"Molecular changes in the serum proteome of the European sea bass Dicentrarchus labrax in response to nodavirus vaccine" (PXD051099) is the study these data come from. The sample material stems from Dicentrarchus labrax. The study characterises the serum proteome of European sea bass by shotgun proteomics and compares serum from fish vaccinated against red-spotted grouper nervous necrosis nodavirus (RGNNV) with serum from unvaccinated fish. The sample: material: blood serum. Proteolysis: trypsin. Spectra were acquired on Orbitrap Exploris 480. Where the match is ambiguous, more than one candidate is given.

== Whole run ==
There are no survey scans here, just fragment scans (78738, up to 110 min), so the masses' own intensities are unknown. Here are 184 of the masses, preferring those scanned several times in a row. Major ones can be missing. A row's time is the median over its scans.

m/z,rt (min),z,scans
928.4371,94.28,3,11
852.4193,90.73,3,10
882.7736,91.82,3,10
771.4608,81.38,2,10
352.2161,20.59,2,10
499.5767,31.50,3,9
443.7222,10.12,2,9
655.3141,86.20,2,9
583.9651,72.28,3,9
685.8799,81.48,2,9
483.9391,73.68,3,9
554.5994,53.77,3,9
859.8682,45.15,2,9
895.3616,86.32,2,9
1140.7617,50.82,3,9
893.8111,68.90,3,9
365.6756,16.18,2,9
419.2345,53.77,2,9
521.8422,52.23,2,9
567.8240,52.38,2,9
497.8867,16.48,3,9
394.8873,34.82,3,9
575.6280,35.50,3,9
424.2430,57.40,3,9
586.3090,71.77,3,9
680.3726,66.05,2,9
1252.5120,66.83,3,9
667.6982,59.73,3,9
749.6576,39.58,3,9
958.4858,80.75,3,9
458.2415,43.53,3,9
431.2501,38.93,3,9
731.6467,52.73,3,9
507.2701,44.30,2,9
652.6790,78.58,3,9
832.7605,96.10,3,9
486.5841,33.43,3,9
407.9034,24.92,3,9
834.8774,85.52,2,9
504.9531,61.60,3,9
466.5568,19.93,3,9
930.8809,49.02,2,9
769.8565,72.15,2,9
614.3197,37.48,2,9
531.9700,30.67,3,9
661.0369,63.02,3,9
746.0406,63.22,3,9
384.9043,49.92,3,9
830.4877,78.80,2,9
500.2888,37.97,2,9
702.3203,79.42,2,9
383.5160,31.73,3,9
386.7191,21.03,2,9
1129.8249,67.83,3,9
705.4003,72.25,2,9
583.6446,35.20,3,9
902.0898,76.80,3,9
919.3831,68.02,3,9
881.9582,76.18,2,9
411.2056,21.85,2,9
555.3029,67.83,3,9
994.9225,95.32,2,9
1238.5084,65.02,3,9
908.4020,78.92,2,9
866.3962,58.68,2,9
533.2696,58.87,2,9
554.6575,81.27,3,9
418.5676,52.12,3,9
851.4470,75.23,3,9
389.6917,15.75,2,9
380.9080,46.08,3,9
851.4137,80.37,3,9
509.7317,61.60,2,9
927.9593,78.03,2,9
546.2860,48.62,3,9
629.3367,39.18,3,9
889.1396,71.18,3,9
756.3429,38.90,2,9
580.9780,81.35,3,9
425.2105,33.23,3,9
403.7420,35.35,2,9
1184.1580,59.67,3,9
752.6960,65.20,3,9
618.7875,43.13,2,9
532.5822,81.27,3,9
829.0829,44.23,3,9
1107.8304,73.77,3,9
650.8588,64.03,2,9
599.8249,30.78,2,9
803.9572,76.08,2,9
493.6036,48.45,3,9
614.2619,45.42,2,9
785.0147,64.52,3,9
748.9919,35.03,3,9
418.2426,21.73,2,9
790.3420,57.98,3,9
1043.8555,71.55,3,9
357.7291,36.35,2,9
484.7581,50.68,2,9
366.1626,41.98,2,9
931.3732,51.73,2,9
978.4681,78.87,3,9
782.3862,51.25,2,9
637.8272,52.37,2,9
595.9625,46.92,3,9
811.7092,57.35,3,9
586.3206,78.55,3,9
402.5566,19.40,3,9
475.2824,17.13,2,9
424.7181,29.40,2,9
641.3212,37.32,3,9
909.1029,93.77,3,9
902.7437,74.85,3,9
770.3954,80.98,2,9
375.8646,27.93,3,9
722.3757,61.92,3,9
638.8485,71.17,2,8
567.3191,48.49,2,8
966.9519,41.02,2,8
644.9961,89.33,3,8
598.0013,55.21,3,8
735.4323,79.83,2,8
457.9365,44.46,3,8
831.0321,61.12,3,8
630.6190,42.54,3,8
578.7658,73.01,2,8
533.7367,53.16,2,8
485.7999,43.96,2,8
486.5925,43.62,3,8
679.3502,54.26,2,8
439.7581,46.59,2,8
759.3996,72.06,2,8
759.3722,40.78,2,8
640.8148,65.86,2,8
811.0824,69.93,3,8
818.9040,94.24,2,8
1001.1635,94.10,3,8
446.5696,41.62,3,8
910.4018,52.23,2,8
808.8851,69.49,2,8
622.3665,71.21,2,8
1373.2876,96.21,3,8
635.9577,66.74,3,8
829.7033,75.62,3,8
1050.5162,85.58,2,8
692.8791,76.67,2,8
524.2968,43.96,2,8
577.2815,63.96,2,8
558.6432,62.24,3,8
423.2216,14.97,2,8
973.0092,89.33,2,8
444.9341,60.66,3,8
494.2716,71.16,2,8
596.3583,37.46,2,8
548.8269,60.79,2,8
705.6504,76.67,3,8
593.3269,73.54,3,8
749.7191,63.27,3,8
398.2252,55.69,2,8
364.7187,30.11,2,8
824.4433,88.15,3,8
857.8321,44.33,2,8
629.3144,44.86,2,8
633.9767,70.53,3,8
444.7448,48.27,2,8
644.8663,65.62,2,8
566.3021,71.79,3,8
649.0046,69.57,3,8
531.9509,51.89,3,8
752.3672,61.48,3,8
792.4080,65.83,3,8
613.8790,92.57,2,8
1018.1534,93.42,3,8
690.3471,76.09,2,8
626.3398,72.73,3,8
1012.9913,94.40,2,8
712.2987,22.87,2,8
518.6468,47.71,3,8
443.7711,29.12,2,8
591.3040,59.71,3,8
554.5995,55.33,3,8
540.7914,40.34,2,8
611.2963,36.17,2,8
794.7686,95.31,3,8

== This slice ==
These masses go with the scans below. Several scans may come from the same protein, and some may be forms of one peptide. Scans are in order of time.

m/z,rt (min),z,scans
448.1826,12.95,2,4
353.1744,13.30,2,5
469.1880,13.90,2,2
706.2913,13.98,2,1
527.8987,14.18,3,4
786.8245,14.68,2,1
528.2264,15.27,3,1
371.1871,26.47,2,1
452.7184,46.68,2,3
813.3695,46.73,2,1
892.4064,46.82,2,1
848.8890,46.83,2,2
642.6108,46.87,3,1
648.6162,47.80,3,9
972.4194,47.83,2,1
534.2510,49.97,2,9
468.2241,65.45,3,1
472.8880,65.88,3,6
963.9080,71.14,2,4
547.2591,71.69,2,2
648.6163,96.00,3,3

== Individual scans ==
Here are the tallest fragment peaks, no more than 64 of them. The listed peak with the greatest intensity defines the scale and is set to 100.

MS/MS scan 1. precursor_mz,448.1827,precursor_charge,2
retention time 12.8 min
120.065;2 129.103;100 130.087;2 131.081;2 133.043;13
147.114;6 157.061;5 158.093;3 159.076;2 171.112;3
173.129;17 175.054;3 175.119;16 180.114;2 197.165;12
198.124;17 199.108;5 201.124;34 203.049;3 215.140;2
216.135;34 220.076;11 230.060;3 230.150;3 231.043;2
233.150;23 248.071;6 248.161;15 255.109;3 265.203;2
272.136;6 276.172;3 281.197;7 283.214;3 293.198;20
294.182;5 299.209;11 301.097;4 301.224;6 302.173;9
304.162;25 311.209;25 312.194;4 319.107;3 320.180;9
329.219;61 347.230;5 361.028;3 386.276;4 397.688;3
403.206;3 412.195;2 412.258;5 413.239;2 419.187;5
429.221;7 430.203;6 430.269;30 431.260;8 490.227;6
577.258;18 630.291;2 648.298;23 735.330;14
Peaks accounted for:
- 304.162: y2+
- 648.298: y6+
- 577.258: y5+
- 175.119: y1+
- 735.330: y7+
- 133.043: a1+
- 220.076: a2+
- 248.071: b2+
- 490.227: y4+
- 419.187: y3+
- 301.097: b3-H2O+
- 319.107: b3+
- 158.093: y1-NH3+
- 230.060: b2-H2O+
- 630.291: y6-H2O+
Peptide: C(cam)SASADER
Assignment confidence: almost certain
Source protein: Serotransferrin (A0A8C4EEN9)

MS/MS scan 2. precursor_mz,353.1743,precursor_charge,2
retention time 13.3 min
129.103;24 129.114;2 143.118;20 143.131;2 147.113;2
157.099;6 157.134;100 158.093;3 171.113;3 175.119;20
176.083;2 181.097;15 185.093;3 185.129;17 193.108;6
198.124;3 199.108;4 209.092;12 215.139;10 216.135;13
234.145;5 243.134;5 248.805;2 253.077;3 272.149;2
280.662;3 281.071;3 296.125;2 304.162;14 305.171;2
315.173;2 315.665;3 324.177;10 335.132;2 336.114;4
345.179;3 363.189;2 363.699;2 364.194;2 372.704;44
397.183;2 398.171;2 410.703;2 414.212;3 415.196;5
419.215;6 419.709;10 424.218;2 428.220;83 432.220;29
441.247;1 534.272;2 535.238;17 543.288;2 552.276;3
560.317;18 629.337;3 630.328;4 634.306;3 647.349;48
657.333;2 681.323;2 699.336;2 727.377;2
Peaks accounted for:
- 129.103: y1-H2O+
- 143.118: a2+
- 535.238: y5+
- 216.135: y2-H2O+
- 234.145: y2+
- 171.113: b2+
- 345.179: y3-H2O+
- 634.306: y6+
- 147.113: y1+
- 363.189: y3+
Peptide: AVGDESK
Assignment confidence: highly likely
Source protein: Serotransferrin (A0A8C4EEN9)

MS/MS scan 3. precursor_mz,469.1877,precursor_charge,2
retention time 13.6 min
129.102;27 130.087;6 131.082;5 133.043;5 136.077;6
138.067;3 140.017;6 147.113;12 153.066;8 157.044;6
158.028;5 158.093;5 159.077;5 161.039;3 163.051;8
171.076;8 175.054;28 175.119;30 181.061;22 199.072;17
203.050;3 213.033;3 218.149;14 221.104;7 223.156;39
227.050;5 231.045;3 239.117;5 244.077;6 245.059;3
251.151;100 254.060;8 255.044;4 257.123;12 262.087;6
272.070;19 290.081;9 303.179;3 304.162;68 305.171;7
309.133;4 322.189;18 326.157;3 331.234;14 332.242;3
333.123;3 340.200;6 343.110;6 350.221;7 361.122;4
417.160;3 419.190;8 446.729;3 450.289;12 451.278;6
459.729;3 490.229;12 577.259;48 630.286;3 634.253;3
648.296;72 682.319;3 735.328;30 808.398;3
Relative to scan 1, this peptide measures about 42.01 Da heavier. Shared peaks include scan 1's y1+, y2+, y3+, y4+, y5+, y6+ and y7+. Shifted by that mass: scan 1's b2+ to 290.081, b3+ to 361.122.
Peaks accounted for:
- 648.296: y6+
- 304.162: y2+
- 577.259: y5+
- 735.328: y7+
- 175.119: y1+
- 175.054: a1+
- 272.070: b2-H2O+
- 490.229: y4+
- 290.081: b2+
- 419.190: y3+
- 262.087: a2+
- 343.110: b3-H2O+
- 133.043: Imm-C(cam)
- 158.093: y1-NH3+
- 159.077: internal SA
- 131.082: internal SA-CO
- 361.122: b3+
- 630.286: y6-H2O+
- 203.050: b1+
- 333.123: a3+
Peptide: (ac)-C(cam)SASADER
Assignment confidence: highly likely
Source protein: Serotransferrin (A0A8C4EEN9)

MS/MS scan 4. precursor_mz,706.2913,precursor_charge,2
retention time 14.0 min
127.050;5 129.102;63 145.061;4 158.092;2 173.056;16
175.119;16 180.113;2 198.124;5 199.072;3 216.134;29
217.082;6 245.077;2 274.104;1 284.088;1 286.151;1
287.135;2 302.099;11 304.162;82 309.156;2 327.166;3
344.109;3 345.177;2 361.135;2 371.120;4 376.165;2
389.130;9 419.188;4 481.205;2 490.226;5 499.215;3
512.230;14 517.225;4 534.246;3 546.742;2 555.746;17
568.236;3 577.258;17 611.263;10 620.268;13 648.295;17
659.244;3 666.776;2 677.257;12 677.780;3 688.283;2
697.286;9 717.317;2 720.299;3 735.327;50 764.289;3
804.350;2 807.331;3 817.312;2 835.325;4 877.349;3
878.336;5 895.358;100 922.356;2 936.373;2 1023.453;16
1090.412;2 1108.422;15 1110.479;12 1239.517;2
Against scan 1, this peptide measures about 516.22 Da heavier. Recurring here: that scan's y1+, y2+, y3+, y4+, y5+, y6+ and y7+. Shifted by that mass: scan 1's b2+ to 764.289 (b7+ here), b3+ to 835.325 (b8+ here).
Peaks accounted for:
- 895.358: y8+
- 304.162: y2+
- 735.327: y7+
- 216.134: internal SK
- 577.258: y5+
- 555.746: y10++
- 648.295: y6+
- 175.119: y1+
- 173.056: b2+
- 1023.453: y9+
- 1108.422: b11+
- 512.230: y9++
- 620.268: y11++
- 677.257: b6+
- 1110.479: y10+
- 302.099: b3+
- 611.263: y11-H2O++
- 697.286: parent-H2O++
- 389.130: b4+
- 217.082: internal ES
- 490.226: y4+
- 198.124: internal SK-H2O
- 878.336: y8-NH3+
- 517.225: b5+
- 835.325: b8+
- 371.120: b4-H2O+
- 419.188: y3+
- 145.061: a2+
- 877.349: y8-H2O+
- 764.289: b7+
- 677.780: y12++
- 499.215: b5-H2O+
- 199.072: internal ES-H2O
- 327.166: internal ESK-H2O
- 807.331: a8+
- 659.244: b6-H2O+
- 1090.412: b11-H2O+
- 376.165: internal SKC(cam)
- 817.312: b8-H2O+
- 546.742: y10-H2O++
- 245.077: internal DE
- 345.177: internal ESK
- 922.356: b9+
- 287.135: y2-NH3+
- 717.317: y7-H2O+
- 1239.517: y11+
- 158.092: y1-NH3+
- 361.135: a4+
- 286.151: y2-H2O+
- 284.088: b3-H2O+
- 274.104: a3+
Peptide: GDESKC(cam)SASADER
Assignment confidence: almost certain
Source protein: Serotransferrin (A0A8C4EEN9)

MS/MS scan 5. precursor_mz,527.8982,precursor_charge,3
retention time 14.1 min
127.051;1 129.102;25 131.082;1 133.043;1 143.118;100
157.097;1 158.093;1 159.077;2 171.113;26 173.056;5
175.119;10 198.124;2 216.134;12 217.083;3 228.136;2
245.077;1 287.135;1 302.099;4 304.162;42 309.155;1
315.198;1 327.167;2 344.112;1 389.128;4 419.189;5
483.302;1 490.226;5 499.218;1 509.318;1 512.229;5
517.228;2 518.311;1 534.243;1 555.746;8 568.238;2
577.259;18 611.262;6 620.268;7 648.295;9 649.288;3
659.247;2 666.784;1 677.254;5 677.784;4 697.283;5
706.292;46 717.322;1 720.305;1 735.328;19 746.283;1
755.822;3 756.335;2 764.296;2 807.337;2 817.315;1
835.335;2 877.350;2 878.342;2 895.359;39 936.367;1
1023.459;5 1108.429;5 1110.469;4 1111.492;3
Relative to scan 4, this peptide measures about 170.10 Da heavier. Shared peaks include that scan's y6+, y7+, y8+, y9+, y9++, y10++, y11++ and y12++.
Peaks accounted for:
- 143.118: a2+
- 706.292: y13++
- 304.162: y2+
- 895.359: y8+
- 171.113: b2+
- 129.102: internal VG-CO
- 735.328: y7+
- 577.259: y5+
- 216.134: internal SK
- 175.119: y1+
- 648.295: y6+
- 555.746: y10++
- 620.268: y11++
- 611.262: y11-H2O++
- 173.056: internal GD
- 512.229: y9++
- 490.226: y4+
- 1023.459: y9+
- 697.283: y13-H2O++
- 419.189: y3+
- 302.099: internal GDE
- 389.128: internal GDES
- 677.784: y12++
- 755.822: y14++
- 217.083: internal ES
- 228.136: b3+
- 198.124: internal SK-H2O
- 877.350: y8-H2O+
- 159.077: internal SA
- 133.043: Imm-C(cam)
- 158.093: y1-NH3+
- 131.082: internal SA-CO
- 717.322: y7-H2O+
- 287.135: y2-NH3+
- 245.077: internal DE
- 157.097: internal VG
Peptide: AVGDESKC(cam)SASADER
Assignment confidence: almost certain
Source protein: Serotransferrin (A0A8C4EEN9)

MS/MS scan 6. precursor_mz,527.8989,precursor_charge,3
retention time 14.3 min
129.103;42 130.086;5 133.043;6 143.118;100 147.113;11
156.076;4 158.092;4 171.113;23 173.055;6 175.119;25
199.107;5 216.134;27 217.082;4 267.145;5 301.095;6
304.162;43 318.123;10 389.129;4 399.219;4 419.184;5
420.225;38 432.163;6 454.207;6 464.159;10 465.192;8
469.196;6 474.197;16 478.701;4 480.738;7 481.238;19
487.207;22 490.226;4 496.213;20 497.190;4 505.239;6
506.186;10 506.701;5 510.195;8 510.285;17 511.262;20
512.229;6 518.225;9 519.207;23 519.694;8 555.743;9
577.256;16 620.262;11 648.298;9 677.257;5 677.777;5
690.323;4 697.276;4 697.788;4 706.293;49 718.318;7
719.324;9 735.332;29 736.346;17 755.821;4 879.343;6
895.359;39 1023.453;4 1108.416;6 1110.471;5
Same precursor as scan 5 and at about the same time. Shared peaks include scan 5's y8+, y9+, y9++, y10++, y11++, y12++, y13++ and y14++.
Peaks accounted for:
- 143.118: a2+
- 706.293: y13++
- 304.162: y2+
- 895.359: y8+
- 735.332: y7+
- 216.134: internal SK
- 175.119: y1+
- 171.113: b2+
- 577.256: y5+
- 620.262: y11++
- 648.298: y6+
- 555.743: y10++
- 133.043: Imm-C(cam)
- 512.229: y9++
- 173.055: internal GD
- 1110.471: y10+
- 419.184: y3+
- 677.777: y12++
- 158.092: y1-NH3+
- 1023.453: y9+
- 755.821: y14++
- 490.226: y4+
- 697.788: y13-NH3++
- 697.276: y13-H2O++
- 389.129: internal GDES
- 217.082: internal ES
Peptide: AVGDESKC(cam)SASADER
Assignment confidence: almost certain
Source protein: Serotransferrin (A0A8C4EEN9)

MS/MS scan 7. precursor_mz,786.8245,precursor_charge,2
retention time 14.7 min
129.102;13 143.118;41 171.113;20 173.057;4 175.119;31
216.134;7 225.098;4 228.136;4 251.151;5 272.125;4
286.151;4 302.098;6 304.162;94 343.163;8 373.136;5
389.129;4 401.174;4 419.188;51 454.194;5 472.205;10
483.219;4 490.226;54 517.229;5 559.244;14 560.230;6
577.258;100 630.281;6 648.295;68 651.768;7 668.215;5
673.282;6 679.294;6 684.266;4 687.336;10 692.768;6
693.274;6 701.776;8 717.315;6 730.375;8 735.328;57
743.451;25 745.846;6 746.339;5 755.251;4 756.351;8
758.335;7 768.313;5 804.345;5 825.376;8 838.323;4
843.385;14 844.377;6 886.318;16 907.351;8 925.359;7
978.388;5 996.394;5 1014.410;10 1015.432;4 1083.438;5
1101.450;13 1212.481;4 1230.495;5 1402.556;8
Relative to scan 5, the neutral mass is about 9.04 Da lighter. Recurring here: scan 5's b3+, y1+, y2+, y3+, y4+, y5+, y6+ and y7+. Shifted by that mass, divided by the ion's charge: scan 5's y8+ to 886.318, y9+ to 1014.410, y13++ to 701.776.
Peaks accounted for:
- 577.258: y5+
- 304.162: y2+
- 648.295: y6+
- 735.328: y7+
- 490.226: y4+
- 419.188: y3+
- 143.118: a2+
- 175.119: y1+
- 171.113: b2+
- 886.318: y8+
- 559.244: b6+
- 1101.450: y10+
- 687.336: b7+
- 472.205: b5+
- 1014.410: y9+
- 1402.556: y13+
- 343.163: b4+
- 907.351: b9-H2O+
- 701.776: y13++
- 216.134: internal SK
- 925.359: b9+
- 560.230: y5-NH3+
- 693.274: y13-H2O++ isotope
- 302.098: internal GDE
- 630.281: y6-H2O+
- 717.315: y7-H2O+
- 692.768: y13-H2O++
- 1083.438: b11+
- 996.394: b10+
- 978.388: b10-H2O+
- 454.194: b5-H2O+
- 1230.495: y11+
- 228.136: b3+
- 286.151: y2-H2O+
- 173.057: internal GD
- 1212.481: y11-H2O+
- 389.129: internal GDES
- 838.323: b8+
- 272.125: internal VGD
- 401.174: y3-H2O+
Peptide: AVGDESKC(triox)SASADER
Assignment confidence: highly likely
Source protein: Serotransferrin (A0A8C4EEN9)

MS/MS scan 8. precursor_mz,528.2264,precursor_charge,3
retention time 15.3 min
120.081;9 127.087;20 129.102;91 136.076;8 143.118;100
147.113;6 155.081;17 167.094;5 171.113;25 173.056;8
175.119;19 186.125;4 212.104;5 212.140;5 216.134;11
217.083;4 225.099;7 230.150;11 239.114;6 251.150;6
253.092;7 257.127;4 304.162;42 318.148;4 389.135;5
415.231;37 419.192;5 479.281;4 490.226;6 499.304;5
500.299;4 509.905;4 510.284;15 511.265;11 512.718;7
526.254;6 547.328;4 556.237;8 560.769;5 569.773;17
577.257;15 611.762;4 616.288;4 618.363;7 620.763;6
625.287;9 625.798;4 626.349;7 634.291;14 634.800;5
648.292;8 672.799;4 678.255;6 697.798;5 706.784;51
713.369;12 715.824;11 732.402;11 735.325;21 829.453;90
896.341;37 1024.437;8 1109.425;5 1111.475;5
Peaks accounted for: no assignments
Peptide: no confident match

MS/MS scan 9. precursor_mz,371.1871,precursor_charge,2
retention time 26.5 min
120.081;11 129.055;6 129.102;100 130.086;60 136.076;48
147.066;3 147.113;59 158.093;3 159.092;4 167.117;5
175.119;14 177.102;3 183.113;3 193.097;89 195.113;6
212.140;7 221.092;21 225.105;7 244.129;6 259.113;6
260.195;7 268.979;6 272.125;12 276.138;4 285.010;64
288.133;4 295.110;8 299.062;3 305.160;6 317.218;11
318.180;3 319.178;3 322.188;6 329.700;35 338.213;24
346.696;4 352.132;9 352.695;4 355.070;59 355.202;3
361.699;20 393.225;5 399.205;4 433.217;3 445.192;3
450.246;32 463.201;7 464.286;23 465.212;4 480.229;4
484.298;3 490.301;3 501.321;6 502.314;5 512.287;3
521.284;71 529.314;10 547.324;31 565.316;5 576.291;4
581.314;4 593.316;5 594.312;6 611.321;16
Peaks accounted for:
- 193.097: a2+
- 521.284: y5+
- 136.076: Imm-Y
- 450.246: y4+
- 221.092: b2+
- 175.119: y1+
- 120.081: Imm-F
- 322.188: y2+
- 305.160: y2-NH3+
- 393.225: y3+
- 158.093: y1-NH3+
- 433.217: y4-NH3+
Peptide: GYAGAFR
Assignment confidence: almost certain
Source protein: Serotransferrin (A0A8C4EEN9)

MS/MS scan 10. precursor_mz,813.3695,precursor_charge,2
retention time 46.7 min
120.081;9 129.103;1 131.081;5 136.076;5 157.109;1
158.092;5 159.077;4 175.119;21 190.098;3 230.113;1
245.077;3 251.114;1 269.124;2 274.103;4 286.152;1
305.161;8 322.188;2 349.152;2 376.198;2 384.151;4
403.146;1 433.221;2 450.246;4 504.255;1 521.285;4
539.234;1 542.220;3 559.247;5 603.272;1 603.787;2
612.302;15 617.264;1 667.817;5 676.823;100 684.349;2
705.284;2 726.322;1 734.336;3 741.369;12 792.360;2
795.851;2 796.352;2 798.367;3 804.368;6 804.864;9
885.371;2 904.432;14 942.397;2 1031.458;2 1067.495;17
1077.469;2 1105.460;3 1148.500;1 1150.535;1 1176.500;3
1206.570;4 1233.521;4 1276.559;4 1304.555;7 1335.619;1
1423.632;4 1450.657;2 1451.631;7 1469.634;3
Against scan 9, this peptide measures about 884.36 Da heavier. Shared peaks include that scan's y1+, y2+, y4+ and y5+. Shifted by that mass: that scan's b2+ to 1105.460 (b9+ here).
Peaks accounted for:
- 676.823: y11++
- 175.119: y1+
- 1067.495: y9+
- 612.302: y10++
- 904.432: y8+
- 741.369: y7+
- 120.081: Imm-F
- 804.864: parent-NH3++
- 305.161: y2-NH3+
- 1451.631: b13+
- 1304.555: b12+
- 804.368: parent-H2O++
- 559.247: b5+
- 158.092: y1-NH3+
- 131.081: a2+
- 136.076: Imm-Y
- 667.817: y11-H2O++
- 1423.632: a13+
- 274.103: b3+
- 521.285: y5+
- 1233.521: b11+
- 1276.559: a12+
- 1206.570: y10-NH3+
- 159.077: b2+
- 450.246: y4+
- 1176.500: b10+
- 1105.460: b9+
- 734.336: y12++
- 245.077: internal DE
- 542.220: b5-NH3+
- 684.349: y6+
- 942.397: b8+
- 705.284: b6-NH3+
- 433.221: y4-NH3+
- 1077.469: a9+
- 603.787: y10-NH3++
- 349.152: internal GYAG
- 885.371: b7+
- 376.198: y3-NH3+
- 322.188: y2+
- 617.264: b11++
- 286.152: internal ER
- 1335.619: y11-NH3+
- 726.322: b13++
- 1148.500: a10+
- 403.146: b4+
- 157.109: y1-H2O+
- 504.255: y5-NH3+
Peptide: SADERYYGYAGAFR
Assignment confidence: almost certain
Source protein: Serotransferrin (A0A8C4EEN9)

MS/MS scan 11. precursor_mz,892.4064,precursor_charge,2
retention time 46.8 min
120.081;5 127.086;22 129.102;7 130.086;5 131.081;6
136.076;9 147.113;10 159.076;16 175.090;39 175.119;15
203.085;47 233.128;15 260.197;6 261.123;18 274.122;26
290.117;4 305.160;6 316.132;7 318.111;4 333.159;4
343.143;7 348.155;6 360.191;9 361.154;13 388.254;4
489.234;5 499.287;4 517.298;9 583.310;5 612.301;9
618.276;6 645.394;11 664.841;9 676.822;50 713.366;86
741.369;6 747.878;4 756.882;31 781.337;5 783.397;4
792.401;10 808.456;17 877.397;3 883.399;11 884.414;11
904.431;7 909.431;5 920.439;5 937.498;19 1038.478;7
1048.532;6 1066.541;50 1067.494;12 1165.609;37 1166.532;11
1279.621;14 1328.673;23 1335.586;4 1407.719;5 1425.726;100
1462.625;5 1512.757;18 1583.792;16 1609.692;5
Compared with scan 10, the neutral mass is about 158.07 Da heavier. Recurring here: that scan's b2+, y1+, y7+, y8+, y9+, y10++ and y11++. Moved by the same mass: that scan's b12+ to 1462.625 (b14+ here), b13+ to 1609.692 (b15+ here).
Peaks accounted for:
- 676.822: y11++
- 159.076: b2+
- 175.119: y1+
- 1067.494: y9+
- 883.399: parent-H2O++
- 612.301: y10++
- 136.076: Imm-Y
- 904.431: y8+
- 741.369: y7+
- 131.081: a2+
- 305.160: y2-NH3+
- 1462.625: b14+
- 1609.692: b15+
- 120.081: Imm-F
Peptide: SASADERYYGYAGAFR
Assignment confidence: almost certain
Source protein: Serotransferrin (A0A8C4EEN9)

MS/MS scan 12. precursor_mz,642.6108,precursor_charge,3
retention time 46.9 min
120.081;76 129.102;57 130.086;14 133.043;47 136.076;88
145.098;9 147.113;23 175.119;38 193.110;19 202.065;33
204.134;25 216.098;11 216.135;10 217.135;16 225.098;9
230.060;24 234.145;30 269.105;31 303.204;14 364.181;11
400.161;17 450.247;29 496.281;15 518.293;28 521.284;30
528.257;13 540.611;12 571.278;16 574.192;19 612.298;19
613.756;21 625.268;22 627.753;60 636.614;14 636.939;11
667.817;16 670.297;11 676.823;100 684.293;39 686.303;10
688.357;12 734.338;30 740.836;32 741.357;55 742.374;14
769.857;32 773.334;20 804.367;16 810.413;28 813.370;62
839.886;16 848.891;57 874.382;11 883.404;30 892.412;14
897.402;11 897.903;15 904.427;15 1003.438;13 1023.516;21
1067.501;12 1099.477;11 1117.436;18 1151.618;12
Compared with scan 11, this peptide measures about 142.01 Da heavier. Shared peaks include that scan's y1+, y8+, y9+, y10++ and y11++.
Peaks accounted for:
- 676.823: y11++
- 136.076: Imm-Y
- 120.081: Imm-F
- 813.370: y14++
- 848.891: y15++
- 133.043: a1+
- 175.119: y1+
- 202.065: a2+
- 769.857: y13++
- 734.338: y12++
- 521.284: y5+
- 883.404: y16++
- 450.247: y4+
- 230.060: b2+
- 612.298: y10++
- 574.192: b6+
- 839.886: y15-H2O++
- 667.817: y11-H2O++
- 804.367: y14-H2O++
- 904.427: y8+
- 636.614: parent-H2O+++
- 1067.501: y9+
- 636.939: parent-NH3+++
Peptide: C(cam)S(-h2o)ASADERYYGYAGAFR
Assignment confidence: highly likely
Source protein: Serotransferrin (A0A8C4EEN9)

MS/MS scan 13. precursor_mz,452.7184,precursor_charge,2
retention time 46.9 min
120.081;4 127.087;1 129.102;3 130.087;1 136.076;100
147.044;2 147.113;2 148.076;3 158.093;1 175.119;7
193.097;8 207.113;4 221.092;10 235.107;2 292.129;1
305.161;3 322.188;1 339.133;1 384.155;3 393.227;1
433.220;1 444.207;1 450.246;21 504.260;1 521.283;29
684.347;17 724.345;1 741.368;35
Against scan 9, this peptide measures about 163.06 Da heavier. Recurring here: scan 9's y1+, y2+, y3+, y4+ and y5+. Shifted by that mass: that scan's b2+ to 384.155 (b3+ here).
Peaks accounted for:
- 136.076: Imm-Y
- 741.368: y7+
- 521.283: y5+
- 450.246: y4+
- 684.347: y6+
- 221.092: b2+
- 193.097: a2+
- 175.119: y1+
- 120.081: Imm-F
- 207.113: internal YA-CO
- 305.161: y2-NH3+
- 384.155: b3+
- 235.107: internal YA
- 158.093: y1-NH3+
- 393.227: y3+
- 322.188: y2+
- 433.220: y4-NH3+
- 504.260: y5-NH3+
- 724.345: y7-NH3+
- 292.129: internal GYA
- 444.207: parent-NH3++
Peptide: YGYAGAFR
Assignment confidence: almost certain
Source protein: Serotransferrin (A0A8C4EEN9)

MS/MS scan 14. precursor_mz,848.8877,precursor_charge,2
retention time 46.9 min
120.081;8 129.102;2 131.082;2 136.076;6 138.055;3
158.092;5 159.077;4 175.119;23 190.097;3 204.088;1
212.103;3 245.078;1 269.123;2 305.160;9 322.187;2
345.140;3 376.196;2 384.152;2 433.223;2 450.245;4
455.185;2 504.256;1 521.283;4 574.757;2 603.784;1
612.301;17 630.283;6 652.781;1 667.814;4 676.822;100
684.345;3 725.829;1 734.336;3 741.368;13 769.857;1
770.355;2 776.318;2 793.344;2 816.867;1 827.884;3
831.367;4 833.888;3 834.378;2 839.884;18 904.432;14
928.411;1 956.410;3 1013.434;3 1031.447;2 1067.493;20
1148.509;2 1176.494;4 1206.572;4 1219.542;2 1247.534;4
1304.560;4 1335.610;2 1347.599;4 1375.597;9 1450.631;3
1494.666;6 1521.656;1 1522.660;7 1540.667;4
Compared with scan 10, the neutral mass is about 71.04 Da heavier. The peaks in common include that scan's y5+, y6+, y7+, y8+, y9+, y10++, y11++ and y12++. Moved by the same mass: that scan's b3+ to 345.140 (b4+ here), b5+ to 630.283 (b6+ here), b7+ to 956.410 (b8+ here), b8+ to 1013.434 (b9+ here), b9+ to 1176.494 (b10+ here).
Peaks accounted for:
- 676.822: y11++
- 175.119: y1+
- 1067.493: y9+
- 839.884: parent-H2O++
- 612.301: y10++
- 904.432: y8+
- 741.368: y7+
- 305.160: y2-NH3+
- 1375.597: b13+
- 120.081: Imm-F
- 1522.660: b14+
- 1494.666: a14+
- 630.283: b6+
- 136.076: Imm-Y
- 158.092: y1-NH3+
- 1206.572: y10-NH3+
- 521.283: y5+
- 667.814: y11-H2O++
- 1176.494: b10+
- 1304.560: b12+
- 1247.534: b11+
- 159.077: b2+
- 1347.599: a13+
- 450.245: y4+
- 1450.631: y12-NH3+
- 734.336: y12++
- 212.103: b3-H2O+
- 684.345: y6+
- 1013.434: b9+
- 956.410: b8+
- 345.140: b4+
- 433.223: y4-NH3+
- 1335.610: y11-NH3+
- 322.187: y2+
- 770.355: y13++ isotope
- 776.318: b7-NH3+
- 1219.542: a11+
- 131.082: a2+
- 376.196: y3-NH3+
- 793.344: b7+
- 245.078: internal DE
- 652.781: b12++
- 504.256: y5-NH3+
- 928.411: a8+
- 603.784: y10-NH3++
- 769.857: y13++
- 725.829: y12-NH3++
Peptide: ASADERYYGYAGAFR
Assignment confidence: almost certain
Source protein: Serotransferrin (A0A8C4EEN9)

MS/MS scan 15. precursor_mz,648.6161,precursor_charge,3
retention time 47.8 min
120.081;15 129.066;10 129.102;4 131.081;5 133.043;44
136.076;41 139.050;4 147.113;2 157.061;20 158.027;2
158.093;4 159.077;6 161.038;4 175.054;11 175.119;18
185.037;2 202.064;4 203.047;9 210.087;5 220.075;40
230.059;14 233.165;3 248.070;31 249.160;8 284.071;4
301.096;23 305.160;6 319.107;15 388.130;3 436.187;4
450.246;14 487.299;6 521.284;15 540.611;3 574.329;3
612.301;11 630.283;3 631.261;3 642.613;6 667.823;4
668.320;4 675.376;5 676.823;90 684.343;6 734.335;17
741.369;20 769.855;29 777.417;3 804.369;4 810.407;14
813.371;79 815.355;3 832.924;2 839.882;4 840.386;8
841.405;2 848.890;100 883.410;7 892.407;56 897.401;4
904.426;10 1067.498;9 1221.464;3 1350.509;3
Relative to scan 12, the neutral mass is about 18.02 Da heavier. Shared peaks include scan 12's y8+, y9+, y10++, y11++, y12++, y13++, y14++ and y15++. Moved by the same mass, divided by the ion's charge: that scan's b2+ to 248.070, y16++ to 892.407.
Peaks accounted for:
- 848.890: y15++
- 676.823: y11++
- 813.371: y14++
- 892.407: y16++
- 133.043: a1+
- 136.076: Imm-Y
- 220.075: a2+
- 248.070: b2+
- 769.855: y13++
- 301.096: b3-H2O+
- 741.369: y7+
- 175.119: y1+
- 734.335: y12++
- 521.284: y5+
- 319.107: b3+
- 120.081: Imm-F
- 450.246: y4+
- 230.059: b2-H2O+
- 612.301: y10++
- 129.066: internal AG
- 904.426: y8+
- 1067.498: y9+
- 840.386: y15-H2O++ isotope
- 684.343: y6+
- 642.613: parent-H2O+++
- 159.077: internal SA
- 305.160: y2-NH3+
- 131.081: internal SA-CO
- 839.882: y15-H2O++
- 668.320: y11-H2O++ isotope
- 158.093: y1-NH3+
- 667.823: y11-H2O++
- 804.369: y14-H2O++
- 388.130: b4-H2O+
Peptide: C(cam)SASADERYYGYAGAFR
Assignment confidence: almost certain
Source protein: Serotransferrin (A0A8C4EEN9)

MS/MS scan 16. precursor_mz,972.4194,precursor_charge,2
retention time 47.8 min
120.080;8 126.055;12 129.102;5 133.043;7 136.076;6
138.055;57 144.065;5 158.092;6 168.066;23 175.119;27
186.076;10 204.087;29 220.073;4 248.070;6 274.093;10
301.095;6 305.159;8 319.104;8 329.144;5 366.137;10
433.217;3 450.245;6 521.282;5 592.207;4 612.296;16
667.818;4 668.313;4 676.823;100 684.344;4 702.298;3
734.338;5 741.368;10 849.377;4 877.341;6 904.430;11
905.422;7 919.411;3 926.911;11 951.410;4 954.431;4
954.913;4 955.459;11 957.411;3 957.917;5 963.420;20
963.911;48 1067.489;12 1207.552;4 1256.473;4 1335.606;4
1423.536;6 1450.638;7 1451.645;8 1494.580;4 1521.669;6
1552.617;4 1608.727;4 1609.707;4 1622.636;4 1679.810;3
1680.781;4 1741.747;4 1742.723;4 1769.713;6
The same neutral mass as scan 15, in a different charge state and at about the same time. Recurring here: that scan's y5+, y6+, y7+, y8+, y9+, y10++, y11++ and y12++.
Peaks accounted for:
- 676.823: y11++
- 963.911: parent-NH3++
- 175.119: y1+
- 963.420: parent-H2O++
- 612.296: y10++
- 1067.489: y9+
- 904.430: y8+
- 741.368: y7+
- 120.080: Imm-F
- 1451.645: y12-NH3+ isotope
- 305.159: y2-NH3+
- 319.104: b3+
- 1450.638: y12-NH3+
- 133.043: a1+
- 1521.669: y13-NH3+
- 1769.713: b16+
- 877.341: b8+
- 248.070: b2+
- 450.245: y4+
- 136.076: Imm-Y
- 1423.536: b12+
- 158.092: y1-NH3+
- 301.095: b3-H2O+
- 521.282: y5+
- 734.338: y12++
- 220.073: a2+
- 1622.636: b15+
- 1335.606: y11-NH3+
- 1608.727: y14-NH3+
- 668.313: y11-NH3++
- 592.207: b6+
- 667.818: y11-H2O++
- 684.344: y6+
- 1494.580: b13+
- 433.217: y4-NH3+
Peptide: C(cam)SASADERYYGYAGAFR
Assignment confidence: almost certain
Source protein: Serotransferrin (A0A8C4EEN9)

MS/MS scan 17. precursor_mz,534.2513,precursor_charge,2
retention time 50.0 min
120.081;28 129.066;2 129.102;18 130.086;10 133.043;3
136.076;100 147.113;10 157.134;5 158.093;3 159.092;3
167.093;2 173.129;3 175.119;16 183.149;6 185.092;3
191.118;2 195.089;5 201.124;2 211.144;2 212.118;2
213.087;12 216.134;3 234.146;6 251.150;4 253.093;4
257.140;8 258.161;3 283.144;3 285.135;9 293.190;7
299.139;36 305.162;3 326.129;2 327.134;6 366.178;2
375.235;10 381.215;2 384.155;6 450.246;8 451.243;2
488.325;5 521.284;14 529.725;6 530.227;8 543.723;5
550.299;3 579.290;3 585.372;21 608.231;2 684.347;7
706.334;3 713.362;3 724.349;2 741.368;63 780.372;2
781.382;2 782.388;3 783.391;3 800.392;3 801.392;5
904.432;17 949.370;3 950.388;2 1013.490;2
Relative to scan 13, the neutral mass is about 163.07 Da heavier. Shared peaks include scan 13's y1+, y4+, y5+, y6+ and y7+. Shifted by that mass: scan 13's b2+ to 384.155 (b3+ here).
Peaks accounted for:
- 136.076: Imm-Y
- 741.368: y7+
- 299.139: a2+
- 120.081: Imm-F
- 904.432: y8+
- 175.119: y1+
- 521.284: y5+
- 450.246: y4+
- 684.347: y6+
- 327.134: b2+
- 384.155: b3+
- 305.162: y2-NH3+
- 158.093: y1-NH3+
- 724.349: y7-NH3+
- 129.066: internal AG
Peptide: YYGYAGAFR
Assignment confidence: almost certain
Source protein: Serotransferrin (A0A8C4EEN9)

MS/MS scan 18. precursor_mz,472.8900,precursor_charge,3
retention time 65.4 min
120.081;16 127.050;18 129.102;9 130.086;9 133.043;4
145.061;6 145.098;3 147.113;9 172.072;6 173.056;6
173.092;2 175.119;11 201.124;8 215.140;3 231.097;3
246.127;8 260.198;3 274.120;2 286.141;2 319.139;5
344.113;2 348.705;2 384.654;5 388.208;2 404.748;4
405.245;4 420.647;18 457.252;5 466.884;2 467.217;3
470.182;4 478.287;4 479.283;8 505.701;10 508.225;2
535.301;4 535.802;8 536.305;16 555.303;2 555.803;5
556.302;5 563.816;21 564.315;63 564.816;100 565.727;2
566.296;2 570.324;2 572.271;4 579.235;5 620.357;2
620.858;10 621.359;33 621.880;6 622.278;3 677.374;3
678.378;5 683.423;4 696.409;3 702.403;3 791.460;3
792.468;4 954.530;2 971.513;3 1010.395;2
Peaks accounted for: no assignments
Peptide: no reliable match

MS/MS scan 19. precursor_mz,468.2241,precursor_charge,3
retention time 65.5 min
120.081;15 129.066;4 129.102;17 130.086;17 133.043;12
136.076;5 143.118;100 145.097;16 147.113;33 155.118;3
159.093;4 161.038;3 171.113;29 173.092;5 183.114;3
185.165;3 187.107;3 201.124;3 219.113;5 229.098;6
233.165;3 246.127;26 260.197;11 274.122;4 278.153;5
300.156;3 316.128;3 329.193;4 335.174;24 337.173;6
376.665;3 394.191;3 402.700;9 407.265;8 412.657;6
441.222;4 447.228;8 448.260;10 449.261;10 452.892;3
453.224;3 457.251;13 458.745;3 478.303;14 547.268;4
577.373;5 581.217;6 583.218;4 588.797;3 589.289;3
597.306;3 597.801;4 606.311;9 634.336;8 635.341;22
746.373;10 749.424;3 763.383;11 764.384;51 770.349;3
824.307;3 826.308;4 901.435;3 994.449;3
Peaks accounted for: no assignments
Peptide: unidentified

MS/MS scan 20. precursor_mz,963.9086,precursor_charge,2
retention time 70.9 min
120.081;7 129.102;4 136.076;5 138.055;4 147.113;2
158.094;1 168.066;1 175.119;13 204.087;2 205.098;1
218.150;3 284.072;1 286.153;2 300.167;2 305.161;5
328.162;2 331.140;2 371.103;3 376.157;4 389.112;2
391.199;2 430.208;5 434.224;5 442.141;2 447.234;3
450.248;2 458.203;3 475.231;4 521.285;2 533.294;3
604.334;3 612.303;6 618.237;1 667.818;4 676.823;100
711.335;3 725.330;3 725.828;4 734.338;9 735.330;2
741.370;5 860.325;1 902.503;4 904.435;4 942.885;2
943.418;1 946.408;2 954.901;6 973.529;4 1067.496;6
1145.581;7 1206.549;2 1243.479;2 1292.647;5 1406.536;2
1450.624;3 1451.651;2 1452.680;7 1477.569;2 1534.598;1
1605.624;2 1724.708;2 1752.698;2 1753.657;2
Relative to scan 16, this peptide measures about 17.02 Da lighter. The peaks in common include scan 16's y4+, y5+, y7+, y8+, y9+, y10++, y11++ and y12++. Moved by the same mass: that scan's b8+ to 860.325, b12+ to 1406.536, b13+ to 1477.569, b15+ to 1605.624, b16+ to 1752.698.
Peaks accounted for:
- 676.823: y11++
- 175.119: y1+
- 734.338: y12++
- 120.081: Imm-F
- 612.303: y10++
- 1067.496: y9+
- 954.901: parent-H2O++
- 741.370: y7+
- 136.076: Imm-Y
- 305.161: y2-NH3+
- 904.435: y8+
- 725.828: y12-NH3++
- 667.818: y11-H2O++
- 725.330: y12-H2O++
- 371.103: b4-H2O+
- 1450.624: y12-NH3+
- 1605.624: b15+
- 1752.698: b16+
- 389.112: b4+
- 521.285: y5+
- 1477.569: b13+
- 442.141: b5-H2O+
- 1406.536: b12+
- 286.153: internal ER
- 1243.479: b11+
- 450.248: y4+
- 1724.708: a16+
- 860.325: b8+
- 1534.598: b14+
- 284.072: b3-H2O+
- 158.094: y1-NH3+
Peptide: C(pyrocam)SASADERYYGYAGAFR
Assignment confidence: more likely than not
Source protein: Serotransferrin (A0A8C4EEN9), if the peptide is right

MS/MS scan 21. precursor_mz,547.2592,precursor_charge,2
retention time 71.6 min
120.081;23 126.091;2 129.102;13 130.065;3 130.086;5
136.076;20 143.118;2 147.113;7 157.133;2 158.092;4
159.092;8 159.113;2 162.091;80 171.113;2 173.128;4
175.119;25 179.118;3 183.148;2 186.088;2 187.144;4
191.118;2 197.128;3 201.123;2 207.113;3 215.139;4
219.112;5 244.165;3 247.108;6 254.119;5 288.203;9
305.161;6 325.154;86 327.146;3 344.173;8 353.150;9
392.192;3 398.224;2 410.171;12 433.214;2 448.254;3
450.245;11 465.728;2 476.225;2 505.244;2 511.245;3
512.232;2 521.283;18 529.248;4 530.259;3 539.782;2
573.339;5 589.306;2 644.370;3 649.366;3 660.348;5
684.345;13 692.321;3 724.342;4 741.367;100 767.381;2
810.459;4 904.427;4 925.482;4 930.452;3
Compared with scan 17, this peptide measures about 26.02 Da heavier. Shared peaks include scan 17's y1+, y4+, y5+, y6+, y7+ and y8+. Shifted by that mass: scan 17's b2+ to 353.150, b3+ to 410.171.
Peaks accounted for:
- 741.367: y7+
- 325.154: a2+
- 162.091: a1+
- 175.119: y1+
- 120.081: Imm-F
- 136.076: Imm-Y
- 521.283: y5+
- 684.345: y6+
- 410.171: b3+
- 450.245: y4+
- 353.150: b2+
- 305.161: y2-NH3+
- 219.112: internal AF
- 158.092: y1-NH3+
- 904.427: y8+
- 724.342: y7-NH3+
- 191.118: internal AF-CO
Peptide: (+26)-YYGYAGAFR
Assignment confidence: more likely than not
Source protein: Serotransferrin (A0A8C4EEN9), if the peptide is right

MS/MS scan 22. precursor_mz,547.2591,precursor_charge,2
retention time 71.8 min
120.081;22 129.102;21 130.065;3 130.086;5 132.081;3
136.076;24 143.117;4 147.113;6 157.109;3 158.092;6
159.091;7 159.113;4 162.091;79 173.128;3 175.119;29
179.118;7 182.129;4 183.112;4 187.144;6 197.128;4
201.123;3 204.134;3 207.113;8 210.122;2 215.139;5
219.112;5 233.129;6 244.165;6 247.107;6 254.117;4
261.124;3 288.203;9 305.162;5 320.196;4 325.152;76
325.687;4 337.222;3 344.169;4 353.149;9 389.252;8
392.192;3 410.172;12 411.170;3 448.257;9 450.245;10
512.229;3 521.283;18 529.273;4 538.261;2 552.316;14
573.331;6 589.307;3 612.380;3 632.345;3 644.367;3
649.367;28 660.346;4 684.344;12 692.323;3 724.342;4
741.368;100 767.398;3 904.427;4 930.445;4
Relative to scan 17, this peptide measures about 26.02 Da heavier. Shared peaks include that scan's y1+, y4+, y5+, y6+, y7+ and y8+. Shifted by that mass: that scan's b2+ to 353.149, b3+ to 410.172.
Peaks accounted for:
- 741.368: y7+
- 162.091: a1+
- 325.152: a2+
- 175.119: y1+
- 136.076: Imm-Y
- 120.081: Imm-F
- 521.283: y5+
- 410.172: b3+
- 684.344: y6+
- 450.245: y4+
- 353.149: b2+
- 158.092: y1-NH3+
- 305.162: y2-NH3+
- 219.112: internal AF
- 724.342: y7-NH3+
- 904.427: y8+
- 157.109: y1-H2O+
Peptide: (+26)-YYGYAGAFR
Assignment confidence: more likely than not
Source protein: Serotransferrin (A0A8C4EEN9), if the peptide is right

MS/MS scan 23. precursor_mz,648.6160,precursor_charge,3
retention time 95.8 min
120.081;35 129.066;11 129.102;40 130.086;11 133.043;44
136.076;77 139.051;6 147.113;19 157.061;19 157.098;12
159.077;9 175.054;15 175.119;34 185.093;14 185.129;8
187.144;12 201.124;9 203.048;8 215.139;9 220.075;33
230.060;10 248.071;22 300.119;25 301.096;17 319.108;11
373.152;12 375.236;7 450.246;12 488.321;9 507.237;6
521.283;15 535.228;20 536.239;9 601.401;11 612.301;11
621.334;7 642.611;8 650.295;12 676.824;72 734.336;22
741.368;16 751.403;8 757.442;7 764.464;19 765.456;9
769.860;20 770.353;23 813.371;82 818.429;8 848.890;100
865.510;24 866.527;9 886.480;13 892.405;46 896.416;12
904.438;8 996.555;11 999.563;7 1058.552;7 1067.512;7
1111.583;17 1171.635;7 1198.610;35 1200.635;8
Same precursor as scan 15, but 48 min later. The peaks in common include that scan's y8+, y10++, y11++, y12++, y13++, y14++, y15++ and y16++.
Peaks accounted for:
- 848.890: y15++
- 813.371: y14++
- 136.076: Imm-Y
- 676.824: y11++
- 892.405: y16++
- 133.043: a1+
- 120.081: Imm-F
- 175.119: y1+
- 220.075: a2+
- 734.336: y12++
- 248.071: b2+
- 769.860: y13++
- 301.096: b3-H2O+
- 741.368: y7+
- 521.283: y5+
- 450.246: y4+
- 612.301: y10++
- 129.066: internal AG
- 319.108: b3+
- 230.060: b2-H2O+
- 159.077: internal SA
- 642.611: parent-H2O+++
- 904.438: y8+
Peptide: C(cam)SASADERYYGYAGAFR
Assignment confidence: almost certain
Source protein: Serotransferrin (A0A8C4EEN9)

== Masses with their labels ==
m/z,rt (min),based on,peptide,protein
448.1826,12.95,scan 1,C(cam)SASADER,Serotransferrin (A0A8C4EEN9)
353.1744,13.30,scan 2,AVGDESK,Serotransferrin (A0A8C4EEN9)
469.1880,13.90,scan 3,(ac)-C(cam)SASADER,Serotransferrin (A0A8C4EEN9)
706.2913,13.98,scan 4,GDESKC(cam)SASADER,Serotransferrin (A0A8C4EEN9)
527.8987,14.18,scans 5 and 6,AVGDESKC(cam)SASADER,Serotransferrin (A0A8C4EEN9)
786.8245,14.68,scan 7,AVGDESKC(triox)SASADER,Serotransferrin (A0A8C4EEN9)
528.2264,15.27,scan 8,unknown,-
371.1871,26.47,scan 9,GYAGAFR,Serotransferrin (A0A8C4EEN9)
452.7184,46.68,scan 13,YGYAGAFR,Serotransferrin (A0A8C4EEN9)
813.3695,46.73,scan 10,SADERYYGYAGAFR,Serotransferrin (A0A8C4EEN9)
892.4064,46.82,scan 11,SASADERYYGYAGAFR,Serotransferrin (A0A8C4EEN9)
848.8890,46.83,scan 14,ASADERYYGYAGAFR,Serotransferrin (A0A8C4EEN9)
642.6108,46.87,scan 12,C(cam)S(-h2o)ASADERYYGYAGAFR,Serotransferrin (A0A8C4EEN9)
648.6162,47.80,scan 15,C(cam)SASADERYYGYAGAFR,Serotransferrin (A0A8C4EEN9)
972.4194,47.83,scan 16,C(cam)SASADERYYGYAGAFR,Serotransferrin (A0A8C4EEN9)
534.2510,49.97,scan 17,YYGYAGAFR,Serotransferrin (A0A8C4EEN9)
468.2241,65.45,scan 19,unknown,-
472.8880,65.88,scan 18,unknown,-
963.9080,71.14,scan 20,C(pyrocam)SASADERYYGYAGAFR (uncertain),"Serotransferrin (A0A8C4EEN9), if the peptide is right"
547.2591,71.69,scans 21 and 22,(+26)-YYGYAGAFR (uncertain),"Serotransferrin (A0A8C4EEN9), if the peptide is right"
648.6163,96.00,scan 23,C(cam)SASADERYYGYAGAFR,Serotransferrin (A0A8C4EEN9)

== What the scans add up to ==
- Scans 1, 2, 3, 4, 5, 6, 7, 9, 10, 11, 12, 13, 14, 15, 16, 17 and 23: 11 peptides of Serotransferrin (A0A8C4EEN9). These scans cover residues 500-523 of its 685 residues. Scans 20, 21 and 22 may belong here too.